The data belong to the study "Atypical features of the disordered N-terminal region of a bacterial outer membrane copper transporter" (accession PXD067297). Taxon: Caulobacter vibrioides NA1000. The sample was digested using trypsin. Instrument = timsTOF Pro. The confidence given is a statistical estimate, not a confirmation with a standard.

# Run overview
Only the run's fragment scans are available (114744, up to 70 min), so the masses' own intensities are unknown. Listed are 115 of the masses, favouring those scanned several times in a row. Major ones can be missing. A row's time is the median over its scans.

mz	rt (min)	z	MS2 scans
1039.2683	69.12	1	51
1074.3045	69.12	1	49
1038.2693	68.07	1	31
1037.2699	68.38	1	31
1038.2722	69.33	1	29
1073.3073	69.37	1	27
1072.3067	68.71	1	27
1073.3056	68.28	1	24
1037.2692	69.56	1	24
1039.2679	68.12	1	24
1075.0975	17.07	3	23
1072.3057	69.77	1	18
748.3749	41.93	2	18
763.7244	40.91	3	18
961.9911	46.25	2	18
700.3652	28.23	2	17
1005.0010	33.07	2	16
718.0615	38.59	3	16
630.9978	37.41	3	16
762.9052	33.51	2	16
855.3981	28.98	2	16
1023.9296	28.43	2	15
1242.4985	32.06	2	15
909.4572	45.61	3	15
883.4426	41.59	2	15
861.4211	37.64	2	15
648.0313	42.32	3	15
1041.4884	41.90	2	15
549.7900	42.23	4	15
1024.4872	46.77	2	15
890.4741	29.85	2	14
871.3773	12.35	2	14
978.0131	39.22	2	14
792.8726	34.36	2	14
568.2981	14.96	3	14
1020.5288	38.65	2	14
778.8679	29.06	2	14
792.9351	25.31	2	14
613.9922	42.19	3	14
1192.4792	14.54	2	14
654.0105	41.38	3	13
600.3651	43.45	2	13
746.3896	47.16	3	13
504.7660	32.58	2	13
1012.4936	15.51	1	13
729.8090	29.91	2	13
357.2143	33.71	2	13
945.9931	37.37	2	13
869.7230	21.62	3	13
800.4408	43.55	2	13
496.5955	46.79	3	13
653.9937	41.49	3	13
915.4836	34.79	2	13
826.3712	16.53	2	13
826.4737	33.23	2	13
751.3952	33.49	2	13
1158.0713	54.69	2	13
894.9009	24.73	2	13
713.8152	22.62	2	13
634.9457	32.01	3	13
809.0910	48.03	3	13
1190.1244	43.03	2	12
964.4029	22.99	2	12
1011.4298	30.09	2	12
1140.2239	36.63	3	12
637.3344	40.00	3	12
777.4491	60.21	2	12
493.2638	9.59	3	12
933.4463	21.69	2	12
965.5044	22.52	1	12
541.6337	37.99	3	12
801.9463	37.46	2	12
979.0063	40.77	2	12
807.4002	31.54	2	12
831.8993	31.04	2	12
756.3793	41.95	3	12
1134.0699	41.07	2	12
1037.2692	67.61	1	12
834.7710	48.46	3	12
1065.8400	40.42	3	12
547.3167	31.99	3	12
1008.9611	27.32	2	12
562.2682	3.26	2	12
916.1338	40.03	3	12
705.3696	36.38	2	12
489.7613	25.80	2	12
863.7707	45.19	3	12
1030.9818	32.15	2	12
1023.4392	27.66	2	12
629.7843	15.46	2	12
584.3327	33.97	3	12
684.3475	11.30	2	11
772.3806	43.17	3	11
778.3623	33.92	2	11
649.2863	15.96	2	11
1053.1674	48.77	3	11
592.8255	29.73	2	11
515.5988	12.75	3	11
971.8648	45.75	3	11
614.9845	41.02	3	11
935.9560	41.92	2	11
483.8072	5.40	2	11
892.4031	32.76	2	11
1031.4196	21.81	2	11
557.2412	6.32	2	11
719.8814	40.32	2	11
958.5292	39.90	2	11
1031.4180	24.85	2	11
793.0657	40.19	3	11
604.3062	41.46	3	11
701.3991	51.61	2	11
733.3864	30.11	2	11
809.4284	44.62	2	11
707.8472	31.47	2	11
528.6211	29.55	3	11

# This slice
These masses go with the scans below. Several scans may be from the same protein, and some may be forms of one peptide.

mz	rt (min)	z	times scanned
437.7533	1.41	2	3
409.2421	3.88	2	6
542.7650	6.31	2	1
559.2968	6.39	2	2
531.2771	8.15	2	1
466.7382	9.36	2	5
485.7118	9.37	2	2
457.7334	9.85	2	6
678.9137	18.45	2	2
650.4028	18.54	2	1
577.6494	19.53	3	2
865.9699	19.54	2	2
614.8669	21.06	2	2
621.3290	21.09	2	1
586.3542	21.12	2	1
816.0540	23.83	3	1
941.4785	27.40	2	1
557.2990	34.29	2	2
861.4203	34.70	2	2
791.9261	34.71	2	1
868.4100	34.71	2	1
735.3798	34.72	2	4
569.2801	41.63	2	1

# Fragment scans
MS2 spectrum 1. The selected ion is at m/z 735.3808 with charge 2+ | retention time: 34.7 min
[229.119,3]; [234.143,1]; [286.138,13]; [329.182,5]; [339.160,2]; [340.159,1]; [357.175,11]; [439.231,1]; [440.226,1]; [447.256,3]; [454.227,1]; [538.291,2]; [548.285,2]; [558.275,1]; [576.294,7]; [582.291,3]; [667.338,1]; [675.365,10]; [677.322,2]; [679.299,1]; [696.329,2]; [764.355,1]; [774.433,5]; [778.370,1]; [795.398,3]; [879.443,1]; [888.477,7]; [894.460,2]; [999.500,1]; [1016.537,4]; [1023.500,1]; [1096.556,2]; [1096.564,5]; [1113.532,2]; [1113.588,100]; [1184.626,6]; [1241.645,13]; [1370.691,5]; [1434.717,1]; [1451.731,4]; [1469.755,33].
Candidate: VEGAPQNVVENVSK [99%]
What each peak is: b2 229.119; y2 234.143; b3 286.138; a4 329.182; b4-18 339.160; PQN internal 340.159; b4 357.175; PQNV internal 439.231; y4 447.256; b5 454.227; y10-18^2+ 548.285; y5 576.294; b6 582.291; PQNVVE internal 667.338; y6 675.365; b7-17 679.299; b7 696.329; y7 774.433; b8-17 778.370; b8 795.398; y8 888.477; b9 894.460; y9-17 999.500; y9 1016.537; b10 1023.500; y10-17 1096.564; y10 1113.588; y11 1184.626; y12 1241.645; y13 1370.691; p 1469.755

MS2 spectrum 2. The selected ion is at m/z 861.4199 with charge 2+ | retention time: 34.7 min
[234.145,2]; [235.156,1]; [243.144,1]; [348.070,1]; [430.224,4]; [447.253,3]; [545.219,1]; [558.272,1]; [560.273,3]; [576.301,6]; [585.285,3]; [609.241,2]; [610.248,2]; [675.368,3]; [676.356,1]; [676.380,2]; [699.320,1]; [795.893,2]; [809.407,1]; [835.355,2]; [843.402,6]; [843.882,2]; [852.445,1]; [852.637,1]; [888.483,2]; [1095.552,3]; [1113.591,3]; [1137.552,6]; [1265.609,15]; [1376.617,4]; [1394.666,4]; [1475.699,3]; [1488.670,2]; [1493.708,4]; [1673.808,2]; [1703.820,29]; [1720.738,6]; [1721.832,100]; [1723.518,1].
Compared with scan 1, the neutral mass is about 252.08 Da heavier. Shared peaks include that scan's y2, y4, y5, y6, y8 and y10. Moved by the same mass: that scan's b4 to 609.241 (b6 here), y12 to 1493.708 (y14 here).
Candidate: DLVEGAPQNVVENVSK with an aluminium ion in place of three protons (+23.958 Da) (unlocalised) [90%]
What each peak is: y2 234.145; y4-17 430.224; y4 447.253; y5 576.301; b6 609.241; y6 675.368; y8 888.483; y10 1113.591; y13-18 1376.617; y13 1394.666; y14-18 1475.699; b14 1488.670; y14 1493.708; p 1721.832

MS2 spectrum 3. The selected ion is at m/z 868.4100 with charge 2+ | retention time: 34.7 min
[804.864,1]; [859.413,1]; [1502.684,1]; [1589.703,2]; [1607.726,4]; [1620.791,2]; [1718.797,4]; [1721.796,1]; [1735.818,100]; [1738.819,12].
Candidate: DLVEGAPQNVVENVSK with a calcium ion in place of two protons (+37.947 Da); the site is not settled [40%]; alternatively something else [60%]
What each peak is: p-18^2+ 859.413; b14 1502.684; b15 1589.703; y15 1620.791; p 1735.818

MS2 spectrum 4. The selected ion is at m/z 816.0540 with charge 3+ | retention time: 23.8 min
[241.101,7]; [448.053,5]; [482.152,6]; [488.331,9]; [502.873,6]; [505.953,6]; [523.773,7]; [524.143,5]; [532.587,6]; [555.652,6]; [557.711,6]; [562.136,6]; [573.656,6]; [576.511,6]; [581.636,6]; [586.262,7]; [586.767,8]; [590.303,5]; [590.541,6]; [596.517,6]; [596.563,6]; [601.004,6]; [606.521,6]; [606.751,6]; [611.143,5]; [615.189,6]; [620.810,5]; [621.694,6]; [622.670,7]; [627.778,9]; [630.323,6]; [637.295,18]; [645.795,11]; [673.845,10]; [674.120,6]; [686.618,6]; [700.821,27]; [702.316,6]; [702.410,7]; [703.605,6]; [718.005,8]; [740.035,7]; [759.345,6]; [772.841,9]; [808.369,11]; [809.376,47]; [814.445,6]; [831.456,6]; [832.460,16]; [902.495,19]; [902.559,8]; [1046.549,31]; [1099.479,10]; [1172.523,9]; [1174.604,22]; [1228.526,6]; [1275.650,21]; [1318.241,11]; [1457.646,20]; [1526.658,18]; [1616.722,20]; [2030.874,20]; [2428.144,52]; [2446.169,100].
Candidate: IETHHGYFDATQGSAENTAVVAK [90%]
What each peak is: y11^2+ 523.773; b10^2+ 586.262; b10^2+ isotope 586.767; b11-18^2+ 627.778; y14^2+ 673.845; b12^2+ 700.821; y7 702.410; b14^2+ 772.841; b15^2+ 808.369; y8 831.456; y9 902.495; y11 1046.549; y12 1174.604; y13 1275.650; b13 1457.646; b14-18 1526.658; b19 2030.874; p 2446.169

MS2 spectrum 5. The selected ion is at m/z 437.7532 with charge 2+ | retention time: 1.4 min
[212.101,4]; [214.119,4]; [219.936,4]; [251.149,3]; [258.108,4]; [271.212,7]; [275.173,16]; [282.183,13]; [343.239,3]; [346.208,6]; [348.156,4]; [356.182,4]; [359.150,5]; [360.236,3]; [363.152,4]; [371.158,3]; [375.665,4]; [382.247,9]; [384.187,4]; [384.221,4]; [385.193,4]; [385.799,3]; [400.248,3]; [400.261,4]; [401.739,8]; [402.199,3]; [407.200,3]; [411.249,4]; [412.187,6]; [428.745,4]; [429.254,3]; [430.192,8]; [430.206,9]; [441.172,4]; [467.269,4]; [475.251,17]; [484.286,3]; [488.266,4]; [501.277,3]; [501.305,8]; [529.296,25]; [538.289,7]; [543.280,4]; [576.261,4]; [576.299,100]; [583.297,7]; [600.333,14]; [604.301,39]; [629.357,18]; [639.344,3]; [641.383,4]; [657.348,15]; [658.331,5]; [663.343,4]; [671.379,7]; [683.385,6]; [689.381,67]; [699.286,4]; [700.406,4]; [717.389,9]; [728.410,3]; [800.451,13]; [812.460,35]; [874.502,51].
Candidate: K(cam)LTEAGAK [80%]; alternatively (cam)-KLTEAGAK [10%]
The fragments leave the site open.
What each peak is, assuming the first: EAG internal 258.108; a2 271.212; y3 275.173; b2-17 282.183; y4 346.208; b7-17^2+ 356.182; b3-18 382.247; p-18^2+ 428.745; y5 475.251; a4 501.305; b4 529.296; y6 576.299; b5 600.333; a6 629.357; b6-18 639.344; b6 657.348; y7-18 671.379; y7 689.381; p 874.502

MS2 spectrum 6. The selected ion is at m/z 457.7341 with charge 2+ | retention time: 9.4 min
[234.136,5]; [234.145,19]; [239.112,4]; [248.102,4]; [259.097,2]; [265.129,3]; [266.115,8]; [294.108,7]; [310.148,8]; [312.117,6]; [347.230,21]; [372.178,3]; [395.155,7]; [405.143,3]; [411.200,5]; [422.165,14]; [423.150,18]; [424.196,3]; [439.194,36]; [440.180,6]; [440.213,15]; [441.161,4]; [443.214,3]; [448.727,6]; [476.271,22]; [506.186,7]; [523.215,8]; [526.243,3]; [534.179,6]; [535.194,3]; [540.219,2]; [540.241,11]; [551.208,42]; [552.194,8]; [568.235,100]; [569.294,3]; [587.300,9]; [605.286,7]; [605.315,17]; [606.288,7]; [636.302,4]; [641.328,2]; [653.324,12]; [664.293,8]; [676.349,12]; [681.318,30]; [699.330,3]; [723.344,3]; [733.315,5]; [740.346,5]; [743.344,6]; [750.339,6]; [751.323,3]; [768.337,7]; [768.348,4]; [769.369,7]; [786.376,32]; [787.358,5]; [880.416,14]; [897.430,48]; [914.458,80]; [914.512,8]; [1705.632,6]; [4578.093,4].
Candidate: unassigned

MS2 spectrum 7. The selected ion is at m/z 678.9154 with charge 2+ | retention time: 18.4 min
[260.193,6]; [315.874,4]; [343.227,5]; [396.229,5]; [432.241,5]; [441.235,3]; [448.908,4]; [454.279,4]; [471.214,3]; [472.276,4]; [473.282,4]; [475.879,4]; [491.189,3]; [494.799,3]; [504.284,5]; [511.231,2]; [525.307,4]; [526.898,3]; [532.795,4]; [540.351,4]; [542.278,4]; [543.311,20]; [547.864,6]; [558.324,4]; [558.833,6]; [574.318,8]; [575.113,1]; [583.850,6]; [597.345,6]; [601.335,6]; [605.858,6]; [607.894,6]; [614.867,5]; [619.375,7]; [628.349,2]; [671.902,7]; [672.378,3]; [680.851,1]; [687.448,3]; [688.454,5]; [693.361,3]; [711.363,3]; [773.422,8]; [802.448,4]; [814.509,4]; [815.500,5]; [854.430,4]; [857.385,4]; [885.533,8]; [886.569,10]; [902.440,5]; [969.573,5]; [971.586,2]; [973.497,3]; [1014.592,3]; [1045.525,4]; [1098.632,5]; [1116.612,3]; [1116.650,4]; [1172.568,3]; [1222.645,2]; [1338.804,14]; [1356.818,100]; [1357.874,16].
Candidate: KLTEAGAK(cam)IQIK [60%]; alternatively something else [40%]
What each peak is: y2 260.193; b3 343.227; b4 472.276; b5-18 525.307; b5 543.311; y10^2+ 558.324; b11-17^2+ 597.345; b11^2+ 605.858; y11^2+ 614.867; y7 814.509; b9 969.573; y9 1014.592; y10-17 1098.632; p 1356.818

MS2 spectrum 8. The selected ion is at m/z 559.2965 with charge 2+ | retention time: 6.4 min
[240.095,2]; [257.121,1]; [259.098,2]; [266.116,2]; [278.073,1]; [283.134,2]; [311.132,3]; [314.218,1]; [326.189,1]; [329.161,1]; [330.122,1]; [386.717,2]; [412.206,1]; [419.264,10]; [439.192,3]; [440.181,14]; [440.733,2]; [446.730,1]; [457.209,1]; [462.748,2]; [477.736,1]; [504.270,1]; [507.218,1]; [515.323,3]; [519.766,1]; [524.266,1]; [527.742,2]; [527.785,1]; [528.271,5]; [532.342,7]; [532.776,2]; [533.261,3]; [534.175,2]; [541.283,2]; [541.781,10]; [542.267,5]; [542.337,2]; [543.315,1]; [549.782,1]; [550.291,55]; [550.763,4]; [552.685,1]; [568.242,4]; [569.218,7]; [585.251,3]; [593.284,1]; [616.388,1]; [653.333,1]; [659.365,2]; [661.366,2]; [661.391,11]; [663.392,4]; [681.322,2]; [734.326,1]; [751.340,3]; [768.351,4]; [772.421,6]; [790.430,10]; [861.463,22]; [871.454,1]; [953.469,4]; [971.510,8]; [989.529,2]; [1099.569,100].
Candidate: QQAEEISK(cam)K [75%]; alternatively something else [25%]
What each peak is: b2-17 240.095; b2 257.121; b3-17 311.132; y2-18 314.218; y6-18^2+ 386.717; y3 419.264; b4-18 439.192; b4-17 440.181; b4 457.209; b8-17^2+ 477.736; y4-17 515.323; y4 532.342; p-18^2+ 550.291; b5-18 568.242; b5-17 569.218; y5 661.391; b6-18 681.322; b7-18 768.351; y6-18 772.421; y6 790.430; y7 861.463; b8-18 953.469; y8-18 971.510; y8 989.529

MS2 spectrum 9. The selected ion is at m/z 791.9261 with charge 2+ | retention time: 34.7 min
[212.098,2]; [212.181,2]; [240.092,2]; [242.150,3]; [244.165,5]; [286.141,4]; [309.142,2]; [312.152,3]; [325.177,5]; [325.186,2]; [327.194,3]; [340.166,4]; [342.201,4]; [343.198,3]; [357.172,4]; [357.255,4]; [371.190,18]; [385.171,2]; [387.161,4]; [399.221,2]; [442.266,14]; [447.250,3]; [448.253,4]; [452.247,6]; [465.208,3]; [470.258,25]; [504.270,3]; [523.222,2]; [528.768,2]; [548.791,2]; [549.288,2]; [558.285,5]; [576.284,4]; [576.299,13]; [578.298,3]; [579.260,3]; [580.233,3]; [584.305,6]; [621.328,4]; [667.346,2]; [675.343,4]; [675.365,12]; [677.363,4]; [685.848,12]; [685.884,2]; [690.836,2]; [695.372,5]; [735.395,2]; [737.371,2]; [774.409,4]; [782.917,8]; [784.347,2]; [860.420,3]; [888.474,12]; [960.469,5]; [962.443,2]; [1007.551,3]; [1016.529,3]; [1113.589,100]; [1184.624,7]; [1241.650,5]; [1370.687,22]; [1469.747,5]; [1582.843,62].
Relative to scan 1, the neutral mass is about 113.09 Da heavier. Shared peaks include that scan's y5, y6, y8, y9, y10, y11, y12 and y13. Shifted by that mass: that scan's b2 to 342.201 (b3 here), b3 to 399.221 (b4 here), b4 to 470.258 (b5 here), b6 to 695.372 (b7 here), b9 to 1007.551 (b10 here).
Candidate: LVEGAPQNVVENVSK [99%]
What each peak is: VEG internal 286.141; b3 342.201; b4 399.221; a5 442.266; y4 447.250; b5-18 452.247; b5 470.258; y10-17^2+ 548.791; y10-17^2+ isotope 549.288; y5-18 558.285; y5 576.299; y11-17^2+ 584.305; y12^2+ 621.328; y6 675.365; b7-18 677.363; y13^2+ 685.848; b7 695.372; y14^2+ 735.395; p-18^2+ 782.917; y8 888.474; b10 1007.551; y9 1016.529; y10 1113.589; y11 1184.624; y12 1241.650; y13 1370.687; y14 1469.747; p 1582.843

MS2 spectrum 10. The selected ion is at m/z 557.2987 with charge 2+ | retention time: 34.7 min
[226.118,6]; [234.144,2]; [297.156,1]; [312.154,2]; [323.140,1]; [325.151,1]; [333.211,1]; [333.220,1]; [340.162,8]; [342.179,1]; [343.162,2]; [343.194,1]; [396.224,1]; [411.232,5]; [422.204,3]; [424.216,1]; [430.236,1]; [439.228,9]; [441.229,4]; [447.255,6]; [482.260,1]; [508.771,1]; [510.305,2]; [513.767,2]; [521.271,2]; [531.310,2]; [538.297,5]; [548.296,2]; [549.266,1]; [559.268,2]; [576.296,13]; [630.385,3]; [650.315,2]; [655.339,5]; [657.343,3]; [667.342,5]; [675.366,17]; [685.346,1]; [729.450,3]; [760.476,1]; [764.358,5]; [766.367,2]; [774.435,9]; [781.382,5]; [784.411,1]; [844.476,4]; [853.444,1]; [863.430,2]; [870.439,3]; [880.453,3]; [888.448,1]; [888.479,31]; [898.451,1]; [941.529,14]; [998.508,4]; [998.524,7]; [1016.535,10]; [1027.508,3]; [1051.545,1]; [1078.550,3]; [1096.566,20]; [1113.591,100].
Relative to scan 1, this peptide measures about 356.16 Da lighter. The peaks in common include scan 1's y2, y4, y5, y6, y7, y8 and y9. Shifted by that mass: that scan's b7 to 340.162 (b3 here), b8 to 439.228 (b4 here), b9 to 538.297 (b5 here), b10 to 667.342 (b6 here).
Candidate: PQNVVENVSK [99%]
What each peak is: b2 226.118; y2 234.144; VEN-18 internal 325.151; y3 333.211; b3 340.162; QNV internal 342.179; VEN internal 343.162; a4 411.232; b4-17 422.204; b4 439.228; y4 447.255; y9^2+ 508.771; a5 510.305; b5-17 521.271; b5 538.297; p-18^2+ 548.296; y5-17 559.268; y5 576.296; b6-17 650.315; b6 667.342; y6 675.366; b7-17 764.358; y7 774.435; b7 781.382; b8-17 863.430; b8 880.453; y8 888.479; y9-18 998.524; y9 1016.535; p 1113.591

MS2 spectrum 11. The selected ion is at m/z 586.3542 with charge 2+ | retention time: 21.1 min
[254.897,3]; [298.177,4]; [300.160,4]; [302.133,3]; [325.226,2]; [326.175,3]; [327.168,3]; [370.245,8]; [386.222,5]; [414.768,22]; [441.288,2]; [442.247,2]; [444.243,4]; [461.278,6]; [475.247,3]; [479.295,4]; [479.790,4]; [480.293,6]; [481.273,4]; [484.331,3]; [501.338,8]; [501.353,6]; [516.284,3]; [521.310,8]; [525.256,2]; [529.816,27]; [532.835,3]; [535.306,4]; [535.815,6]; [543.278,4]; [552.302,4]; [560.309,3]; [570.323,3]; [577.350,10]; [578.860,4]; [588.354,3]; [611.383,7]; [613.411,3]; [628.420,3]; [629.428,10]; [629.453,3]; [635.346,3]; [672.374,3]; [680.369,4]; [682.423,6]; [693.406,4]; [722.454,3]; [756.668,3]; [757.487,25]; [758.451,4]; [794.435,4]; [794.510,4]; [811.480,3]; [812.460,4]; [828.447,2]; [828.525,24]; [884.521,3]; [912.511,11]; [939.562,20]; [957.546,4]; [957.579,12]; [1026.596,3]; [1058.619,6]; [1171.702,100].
Candidate: LTEAGAKIQIK [99%]
What each peak is: TEA internal 302.133; b3-18 326.175; y3-18 370.245; y8^2+ 414.768; y9^2+ 479.295; y4 501.338; y10-17^2+ 521.310; b6-18 525.256; y10^2+ 529.816; b6 543.278; p-18^2+ 577.350; y5 629.428; y7 757.487; y8 828.525; a9 884.521; b9 912.511; y9-18 939.562; y9 957.579; y10 1058.619; p 1171.702

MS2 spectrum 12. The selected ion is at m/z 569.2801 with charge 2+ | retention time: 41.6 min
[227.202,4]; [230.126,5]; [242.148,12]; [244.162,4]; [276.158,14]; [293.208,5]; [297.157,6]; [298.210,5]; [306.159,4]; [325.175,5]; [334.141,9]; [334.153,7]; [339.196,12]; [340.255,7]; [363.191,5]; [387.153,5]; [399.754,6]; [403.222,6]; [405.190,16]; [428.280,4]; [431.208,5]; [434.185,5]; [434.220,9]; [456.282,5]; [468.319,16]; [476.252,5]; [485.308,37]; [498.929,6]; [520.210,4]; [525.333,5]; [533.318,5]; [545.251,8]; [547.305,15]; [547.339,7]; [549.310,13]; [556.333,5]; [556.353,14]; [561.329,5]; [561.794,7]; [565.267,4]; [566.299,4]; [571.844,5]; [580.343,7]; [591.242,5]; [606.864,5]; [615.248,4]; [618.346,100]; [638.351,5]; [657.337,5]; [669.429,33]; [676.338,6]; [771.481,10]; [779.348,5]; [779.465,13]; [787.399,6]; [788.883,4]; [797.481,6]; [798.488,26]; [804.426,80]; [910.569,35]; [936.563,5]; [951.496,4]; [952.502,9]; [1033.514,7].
Candidate: DAFWALASEK [99%]
What each peak is: y2 276.158; b3 334.141; y3 363.191; AFW internal 405.190; y4 434.220; y8^2+ 476.252; b4 520.210; y5 547.305; y6 618.346; y7-17 787.399; y7 804.426; y8 951.496
Probable second peptide in the scan: LILQIAPAVAK (2+, m/z 568.87): b4 468.319; y5 485.308; y7 669.429; y9 910.569

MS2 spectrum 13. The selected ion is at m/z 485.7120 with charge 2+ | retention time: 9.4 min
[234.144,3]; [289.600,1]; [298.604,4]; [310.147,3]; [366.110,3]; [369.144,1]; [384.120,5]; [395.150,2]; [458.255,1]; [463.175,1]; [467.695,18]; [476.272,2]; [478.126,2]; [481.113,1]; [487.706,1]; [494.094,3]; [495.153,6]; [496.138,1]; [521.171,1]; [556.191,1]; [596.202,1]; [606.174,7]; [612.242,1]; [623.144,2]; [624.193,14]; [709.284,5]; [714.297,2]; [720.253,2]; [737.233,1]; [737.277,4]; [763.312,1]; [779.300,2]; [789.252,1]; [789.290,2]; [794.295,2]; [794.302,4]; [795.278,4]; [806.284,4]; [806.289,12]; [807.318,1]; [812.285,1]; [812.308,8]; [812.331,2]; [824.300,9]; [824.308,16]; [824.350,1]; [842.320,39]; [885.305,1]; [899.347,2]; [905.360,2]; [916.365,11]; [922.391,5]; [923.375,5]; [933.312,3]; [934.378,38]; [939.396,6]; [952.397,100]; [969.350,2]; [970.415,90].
Candidate: QQAEEISK + a calcium ion in place of two protons (+37.947 Da) (site open) [60%]; alternatively something else [40%]
What each peak is: y2 234.144; y4-18 458.255; y4 476.272; b4-17 478.126; b4 495.153; a5 596.202; b5 624.193; a6 709.284; y6 714.297; b6-17 720.253; b6 737.277; b7 824.308; y7-18 824.350; p 970.415

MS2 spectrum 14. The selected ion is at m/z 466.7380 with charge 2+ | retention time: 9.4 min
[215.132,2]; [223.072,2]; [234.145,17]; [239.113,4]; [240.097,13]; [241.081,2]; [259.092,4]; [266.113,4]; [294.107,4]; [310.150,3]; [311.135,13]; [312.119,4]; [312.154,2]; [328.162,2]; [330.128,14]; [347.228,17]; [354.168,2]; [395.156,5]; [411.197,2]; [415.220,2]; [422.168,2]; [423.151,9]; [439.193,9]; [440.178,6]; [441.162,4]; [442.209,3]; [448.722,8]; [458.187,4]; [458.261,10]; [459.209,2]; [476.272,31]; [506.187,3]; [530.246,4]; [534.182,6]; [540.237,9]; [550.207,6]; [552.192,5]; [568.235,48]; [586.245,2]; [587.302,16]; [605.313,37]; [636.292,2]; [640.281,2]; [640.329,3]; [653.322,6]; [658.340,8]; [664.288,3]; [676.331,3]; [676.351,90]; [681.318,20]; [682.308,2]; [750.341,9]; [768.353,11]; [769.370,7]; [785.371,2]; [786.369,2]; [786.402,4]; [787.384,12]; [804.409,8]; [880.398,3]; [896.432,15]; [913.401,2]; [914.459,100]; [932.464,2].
Candidate: QQAEEISK [99%]
What each peak is: y2 234.145; b2-18 239.113; b2-17 240.097; EE-18 internal 241.081; EE internal 259.092; b3-18 310.150; b3-17 311.135; AEE-18 internal 312.119; b3 328.162; AEE internal 330.128; y3 347.228; b4-18 439.193; b4-17 440.178; QAEE internal 458.187; y4-18 458.261; EEIS internal 459.209; y4 476.272; b5-18 568.235; b5 586.245; y5-18 587.302; y5 605.313; y6-18 658.340; y6 676.351; b6-18 681.318; b6-17 682.308; b7-18 768.353; b7 786.369; y7-18 786.402; y7-17 787.384; y7 804.409; p 932.464

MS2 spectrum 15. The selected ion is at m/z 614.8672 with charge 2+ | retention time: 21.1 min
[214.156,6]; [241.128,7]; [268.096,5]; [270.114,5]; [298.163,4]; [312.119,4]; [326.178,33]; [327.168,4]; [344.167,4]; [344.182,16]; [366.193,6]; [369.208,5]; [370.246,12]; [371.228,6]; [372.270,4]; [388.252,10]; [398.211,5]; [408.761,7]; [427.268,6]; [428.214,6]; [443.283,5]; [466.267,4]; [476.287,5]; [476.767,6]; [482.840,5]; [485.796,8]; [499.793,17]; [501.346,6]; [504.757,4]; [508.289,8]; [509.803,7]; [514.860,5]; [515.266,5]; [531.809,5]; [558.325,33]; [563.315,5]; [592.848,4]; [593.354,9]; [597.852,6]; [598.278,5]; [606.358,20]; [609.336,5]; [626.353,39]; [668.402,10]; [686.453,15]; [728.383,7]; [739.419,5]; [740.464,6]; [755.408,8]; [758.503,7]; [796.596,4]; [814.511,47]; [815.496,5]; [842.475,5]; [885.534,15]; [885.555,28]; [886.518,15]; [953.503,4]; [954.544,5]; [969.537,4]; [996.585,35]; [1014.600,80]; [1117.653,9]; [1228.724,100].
Compared with scan 11, this peptide measures about 57.03 Da heavier. Recurring here: that scan's y4. Shifted by that mass, divided by the ion's charge: that scan's b9 to 969.537, y5 to 686.453, y7 to 814.511, y8 to 885.555, y8^2+ to 443.283.
Candidate: LTEAGAK(cam)IQIK [90%]
What each peak is: b3 344.182; y3-18 370.246; y3-17 371.228; y3 388.252; K(cam)IQ internal 427.268; y8^2+ 443.283; b9-17^2+ 476.767; y4 501.346; y10^2+ 558.325; p-17^2+ 606.358; y5 686.453; b7 728.383; y6-17 740.464; y7 814.511; y8 885.555; b9 969.537; y9-18 996.585; y9 1014.600; p 1228.724

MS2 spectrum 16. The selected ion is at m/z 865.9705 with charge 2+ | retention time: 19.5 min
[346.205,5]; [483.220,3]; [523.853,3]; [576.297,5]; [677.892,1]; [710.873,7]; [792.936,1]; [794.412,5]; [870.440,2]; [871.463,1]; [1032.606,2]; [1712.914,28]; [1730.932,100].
Candidate: QQAEEISKKLTEAGAK [60%]; alternatively something else [40%]
What each peak is: y4 346.205; y6 576.297; y15-18^2+ 792.936; y10 1032.606; p 1730.932

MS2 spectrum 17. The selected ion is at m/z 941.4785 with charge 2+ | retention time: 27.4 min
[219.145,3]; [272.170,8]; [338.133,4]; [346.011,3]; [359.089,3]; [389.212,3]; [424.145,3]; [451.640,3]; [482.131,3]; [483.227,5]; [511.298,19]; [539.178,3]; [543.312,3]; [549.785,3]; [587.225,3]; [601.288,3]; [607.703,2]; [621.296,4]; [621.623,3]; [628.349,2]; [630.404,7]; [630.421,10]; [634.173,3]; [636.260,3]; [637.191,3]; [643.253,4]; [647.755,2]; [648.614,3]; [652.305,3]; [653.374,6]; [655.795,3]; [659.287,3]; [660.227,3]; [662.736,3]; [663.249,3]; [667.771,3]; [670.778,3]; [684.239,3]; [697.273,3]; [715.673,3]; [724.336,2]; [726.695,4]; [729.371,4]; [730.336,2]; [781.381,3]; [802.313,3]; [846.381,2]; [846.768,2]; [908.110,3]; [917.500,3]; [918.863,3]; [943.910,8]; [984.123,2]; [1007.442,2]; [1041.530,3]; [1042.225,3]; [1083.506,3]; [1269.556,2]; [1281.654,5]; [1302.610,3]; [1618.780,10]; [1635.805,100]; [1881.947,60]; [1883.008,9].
Candidate: FVPQEQSGLNEAAPAAPR [90%]
What each peak is: a2 219.145; y2 272.170; y5 511.298; y7 653.374; b10-17 1083.506; y13 1281.654; y16-17 1618.780; y16 1635.805; p 1881.947

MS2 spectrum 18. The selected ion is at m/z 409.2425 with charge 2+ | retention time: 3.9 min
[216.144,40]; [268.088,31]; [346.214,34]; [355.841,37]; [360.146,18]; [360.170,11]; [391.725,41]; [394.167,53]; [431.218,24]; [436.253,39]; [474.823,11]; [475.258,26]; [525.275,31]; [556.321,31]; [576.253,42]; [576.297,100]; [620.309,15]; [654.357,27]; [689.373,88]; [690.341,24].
Candidate: KLTEAGAK [99%]
What each peak is: y4 346.214; y5 475.258; y6 576.297; b7-17 654.357; y7 689.373

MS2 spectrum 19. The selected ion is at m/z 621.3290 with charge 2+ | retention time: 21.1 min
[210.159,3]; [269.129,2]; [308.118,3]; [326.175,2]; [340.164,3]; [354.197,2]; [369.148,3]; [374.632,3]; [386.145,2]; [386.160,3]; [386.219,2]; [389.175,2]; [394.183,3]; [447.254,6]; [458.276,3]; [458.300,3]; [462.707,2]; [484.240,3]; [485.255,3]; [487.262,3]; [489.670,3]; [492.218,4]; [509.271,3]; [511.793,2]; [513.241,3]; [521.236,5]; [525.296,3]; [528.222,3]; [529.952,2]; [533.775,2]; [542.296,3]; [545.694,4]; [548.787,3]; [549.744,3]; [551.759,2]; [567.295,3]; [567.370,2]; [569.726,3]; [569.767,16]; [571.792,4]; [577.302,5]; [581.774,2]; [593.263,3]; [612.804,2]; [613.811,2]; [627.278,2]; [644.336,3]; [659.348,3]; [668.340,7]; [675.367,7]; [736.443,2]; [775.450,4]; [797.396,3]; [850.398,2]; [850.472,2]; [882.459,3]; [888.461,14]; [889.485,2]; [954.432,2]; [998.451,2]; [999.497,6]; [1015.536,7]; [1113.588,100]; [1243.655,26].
Candidate: none found

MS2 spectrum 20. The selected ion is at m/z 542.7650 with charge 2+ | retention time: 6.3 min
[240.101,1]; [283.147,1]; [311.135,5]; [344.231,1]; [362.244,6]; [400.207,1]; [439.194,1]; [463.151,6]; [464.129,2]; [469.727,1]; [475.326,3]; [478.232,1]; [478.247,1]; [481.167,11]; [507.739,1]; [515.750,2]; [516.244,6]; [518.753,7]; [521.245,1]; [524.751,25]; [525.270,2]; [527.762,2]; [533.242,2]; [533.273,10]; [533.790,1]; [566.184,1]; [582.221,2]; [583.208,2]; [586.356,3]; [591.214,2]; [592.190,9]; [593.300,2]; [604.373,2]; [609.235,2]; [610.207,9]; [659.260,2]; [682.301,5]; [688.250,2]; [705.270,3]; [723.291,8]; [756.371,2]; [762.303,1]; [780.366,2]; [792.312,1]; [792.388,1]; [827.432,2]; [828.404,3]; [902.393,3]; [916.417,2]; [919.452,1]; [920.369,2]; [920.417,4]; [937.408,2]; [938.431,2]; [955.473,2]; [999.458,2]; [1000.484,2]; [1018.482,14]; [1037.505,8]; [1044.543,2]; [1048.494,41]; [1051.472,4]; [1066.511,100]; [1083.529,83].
Candidate: QQAEEISKK and an aluminium ion in place of three protons (+23.958 Da), position not fixed by the fragments [90%]
What each peak is: b2-17 240.101; b3-17 311.135; y3-18 344.231; y3 362.244; b4-18 463.151; b4-17 464.129; y8-18^2+ 469.727; y4 475.326; b4 481.167; y5-18 586.356; b5-18 592.190; y5 604.373; b5 610.207; b6-18 705.270; b6 723.291; b7-18 792.312; y7 828.404; b8-18 920.417; b8 938.431

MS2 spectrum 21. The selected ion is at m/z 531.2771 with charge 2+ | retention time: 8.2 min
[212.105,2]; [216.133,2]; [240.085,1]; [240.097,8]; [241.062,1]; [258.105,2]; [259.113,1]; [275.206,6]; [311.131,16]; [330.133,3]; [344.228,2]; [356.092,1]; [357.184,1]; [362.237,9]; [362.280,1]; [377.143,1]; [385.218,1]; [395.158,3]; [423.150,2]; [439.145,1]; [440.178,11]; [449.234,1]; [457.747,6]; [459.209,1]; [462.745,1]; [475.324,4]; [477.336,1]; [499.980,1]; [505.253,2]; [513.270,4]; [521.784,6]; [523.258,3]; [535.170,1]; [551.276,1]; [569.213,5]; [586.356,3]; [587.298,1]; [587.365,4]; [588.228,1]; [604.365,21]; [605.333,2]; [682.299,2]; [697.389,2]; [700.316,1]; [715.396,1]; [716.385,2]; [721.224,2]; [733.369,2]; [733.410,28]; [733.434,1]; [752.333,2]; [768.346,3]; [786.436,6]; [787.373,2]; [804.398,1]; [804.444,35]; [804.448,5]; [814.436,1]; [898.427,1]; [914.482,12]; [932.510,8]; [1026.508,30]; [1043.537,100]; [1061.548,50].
Relative to scan 20, the neutral mass is about 22.98 Da lighter. Recurring here: that scan's y3, y4 and y5. Shifted by that mass: that scan's b6 to 700.316.
Candidate: Q(deam)QAEEISKK [98%]
What each peak is: b2-18 240.097; b2 258.105; y2 275.206; b3-18 311.131; y3-18 344.228; y3 362.237; b4-18 440.178; y8-18^2+ 457.747; EEIS internal 459.209; y4 475.324; b5-18 569.213; y5-18 586.356; y5 604.365; b6-18 682.299; b6 700.316; y6-18 715.396; y6-17 716.385; y6 733.410; y7-18 786.436; y7 804.448; b8-17 898.427; y8-18 914.482; y8 932.510; p 1061.548

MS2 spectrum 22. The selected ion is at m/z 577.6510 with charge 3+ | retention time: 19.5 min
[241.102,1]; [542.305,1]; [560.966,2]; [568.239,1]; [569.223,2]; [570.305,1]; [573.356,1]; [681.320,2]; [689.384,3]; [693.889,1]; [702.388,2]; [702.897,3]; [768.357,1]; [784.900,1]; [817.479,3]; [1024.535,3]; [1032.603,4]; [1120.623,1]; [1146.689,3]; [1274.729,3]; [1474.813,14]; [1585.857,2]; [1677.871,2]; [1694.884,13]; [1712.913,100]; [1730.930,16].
Relative to scan 14, this peptide measures about 798.47 Da heavier. Shifted by that mass: that scan's y2 to 1032.603 (y10 here), y4 to 1274.729 (y12 here), y6 to 1474.813 (y14 here).
Candidate: QQAEEISKKLTEAGAK [90%]
What each peak is: b5-18 568.239; b5-17 569.223; y11^2+ 573.356; b6-18 681.320; y7 689.384; y13-17^2+ 693.889; y13^2+ 702.388; b7-18 768.357; y8 817.479; b9-18 1024.535; y10 1032.603; y12 1274.729; y14 1474.813; y15-17 1585.857; p 1730.930

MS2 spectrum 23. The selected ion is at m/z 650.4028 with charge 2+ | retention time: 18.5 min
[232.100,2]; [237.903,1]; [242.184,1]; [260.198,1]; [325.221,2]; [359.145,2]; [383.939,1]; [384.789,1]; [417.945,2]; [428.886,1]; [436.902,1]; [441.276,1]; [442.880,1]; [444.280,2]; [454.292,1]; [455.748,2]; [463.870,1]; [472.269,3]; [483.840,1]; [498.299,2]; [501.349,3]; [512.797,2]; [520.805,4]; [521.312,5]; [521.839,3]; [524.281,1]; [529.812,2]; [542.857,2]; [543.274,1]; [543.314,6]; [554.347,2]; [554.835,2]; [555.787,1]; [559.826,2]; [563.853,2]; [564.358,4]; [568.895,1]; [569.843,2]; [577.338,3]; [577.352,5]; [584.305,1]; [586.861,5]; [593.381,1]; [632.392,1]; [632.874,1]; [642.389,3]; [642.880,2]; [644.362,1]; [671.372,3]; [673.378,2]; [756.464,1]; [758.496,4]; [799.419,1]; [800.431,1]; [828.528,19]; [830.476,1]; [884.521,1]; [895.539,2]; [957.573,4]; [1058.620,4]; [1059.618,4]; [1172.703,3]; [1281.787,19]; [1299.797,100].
Relative to scan 11, the neutral mass is about 128.10 Da heavier. The peaks in common include scan 11's y4, y8, y9, y10 and y10^2+. Moved by the same mass: scan 11's b6 to 671.372 (b7 here).
Candidate: KLTEAGAKIQIK [99%]
What each peak is: b2 242.184; y2 260.198; b3-18 325.221; a4 444.280; b4 472.269; y4 501.349; b10^2+ 520.805; y10^2+ 529.812; b5 543.314; b11^2+ 577.352; b7 671.372; y8 828.528; b9-17 895.539; y9 957.573; y10 1058.620; y10 isotope 1059.618; p 1299.797

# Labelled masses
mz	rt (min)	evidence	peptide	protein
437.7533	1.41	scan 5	K(cam)LTEAGAK (site uncertain)	rplL
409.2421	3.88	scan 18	KLTEAGAK	rplL
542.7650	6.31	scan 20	QQAEEISKK, carrying an aluminium ion in place of three protons (+23.958 Da) at an undetermined site	rplL
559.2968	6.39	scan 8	QQAEEISK(cam)K (uncertain)	rplL, if the peptide is right
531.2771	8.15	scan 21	Q(deam)QAEEISKK	rplL
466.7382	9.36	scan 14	QQAEEISK	rplL
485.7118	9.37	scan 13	QQAEEISK + a calcium ion in place of two protons (+37.947 Da) (site open) (uncertain)	rplL, if the peptide is right
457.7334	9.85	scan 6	unassigned	-
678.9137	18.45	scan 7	KLTEAGAK(cam)IQIK (uncertain)	rplL, if the peptide is right
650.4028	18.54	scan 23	KLTEAGAKIQIK	rplL
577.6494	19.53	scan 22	QQAEEISKKLTEAGAK	rplL
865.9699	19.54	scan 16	QQAEEISKKLTEAGAK (uncertain)	rplL, if the peptide is right
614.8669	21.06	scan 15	LTEAGAK(cam)IQIK	rplL
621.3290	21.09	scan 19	unassigned	-
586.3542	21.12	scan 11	LTEAGAKIQIK	rplL
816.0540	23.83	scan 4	IETHHGYFDATQGSAENTAVVAK	hfsJ
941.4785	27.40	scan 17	FVPQEQSGLNEAAPAAPR	hfsJ
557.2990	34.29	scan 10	PQNVVENVSK	rplL
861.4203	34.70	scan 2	DLVEGAPQNVVENVSK and an aluminium ion in place of three protons (+23.958 Da), position not fixed by the fragments	rplL
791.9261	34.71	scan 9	LVEGAPQNVVENVSK	rplL
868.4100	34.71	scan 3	DLVEGAPQNVVENVSK, carrying a calcium ion in place of two protons (+37.947 Da) at an undetermined site (only a guess)	rplL, if the peptide is right
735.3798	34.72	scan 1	VEGAPQNVVENVSK	rplL
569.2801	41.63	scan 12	DAFWALASEK	hfsJ

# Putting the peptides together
- Scans 1, 2, 5, 9, 10, 11, 14, 15, 18, 20, 21, 22 and 23: 10 peptides of Large ribosomal subunit protein bL12 (rplL, B8GZW2). These scans cover residues 92-127 of its 127 residues. Scans 3, 7, 8, 13 and 16 may belong here too.
- Scans 4, 12 and 17: 3 peptides of WecG/TagA-family glycosyltransferase HfsJ (hfsJ, A0A0H3C3R6). These scans cover residues 2-19, 121-130 and 160-182 of its 306 residues.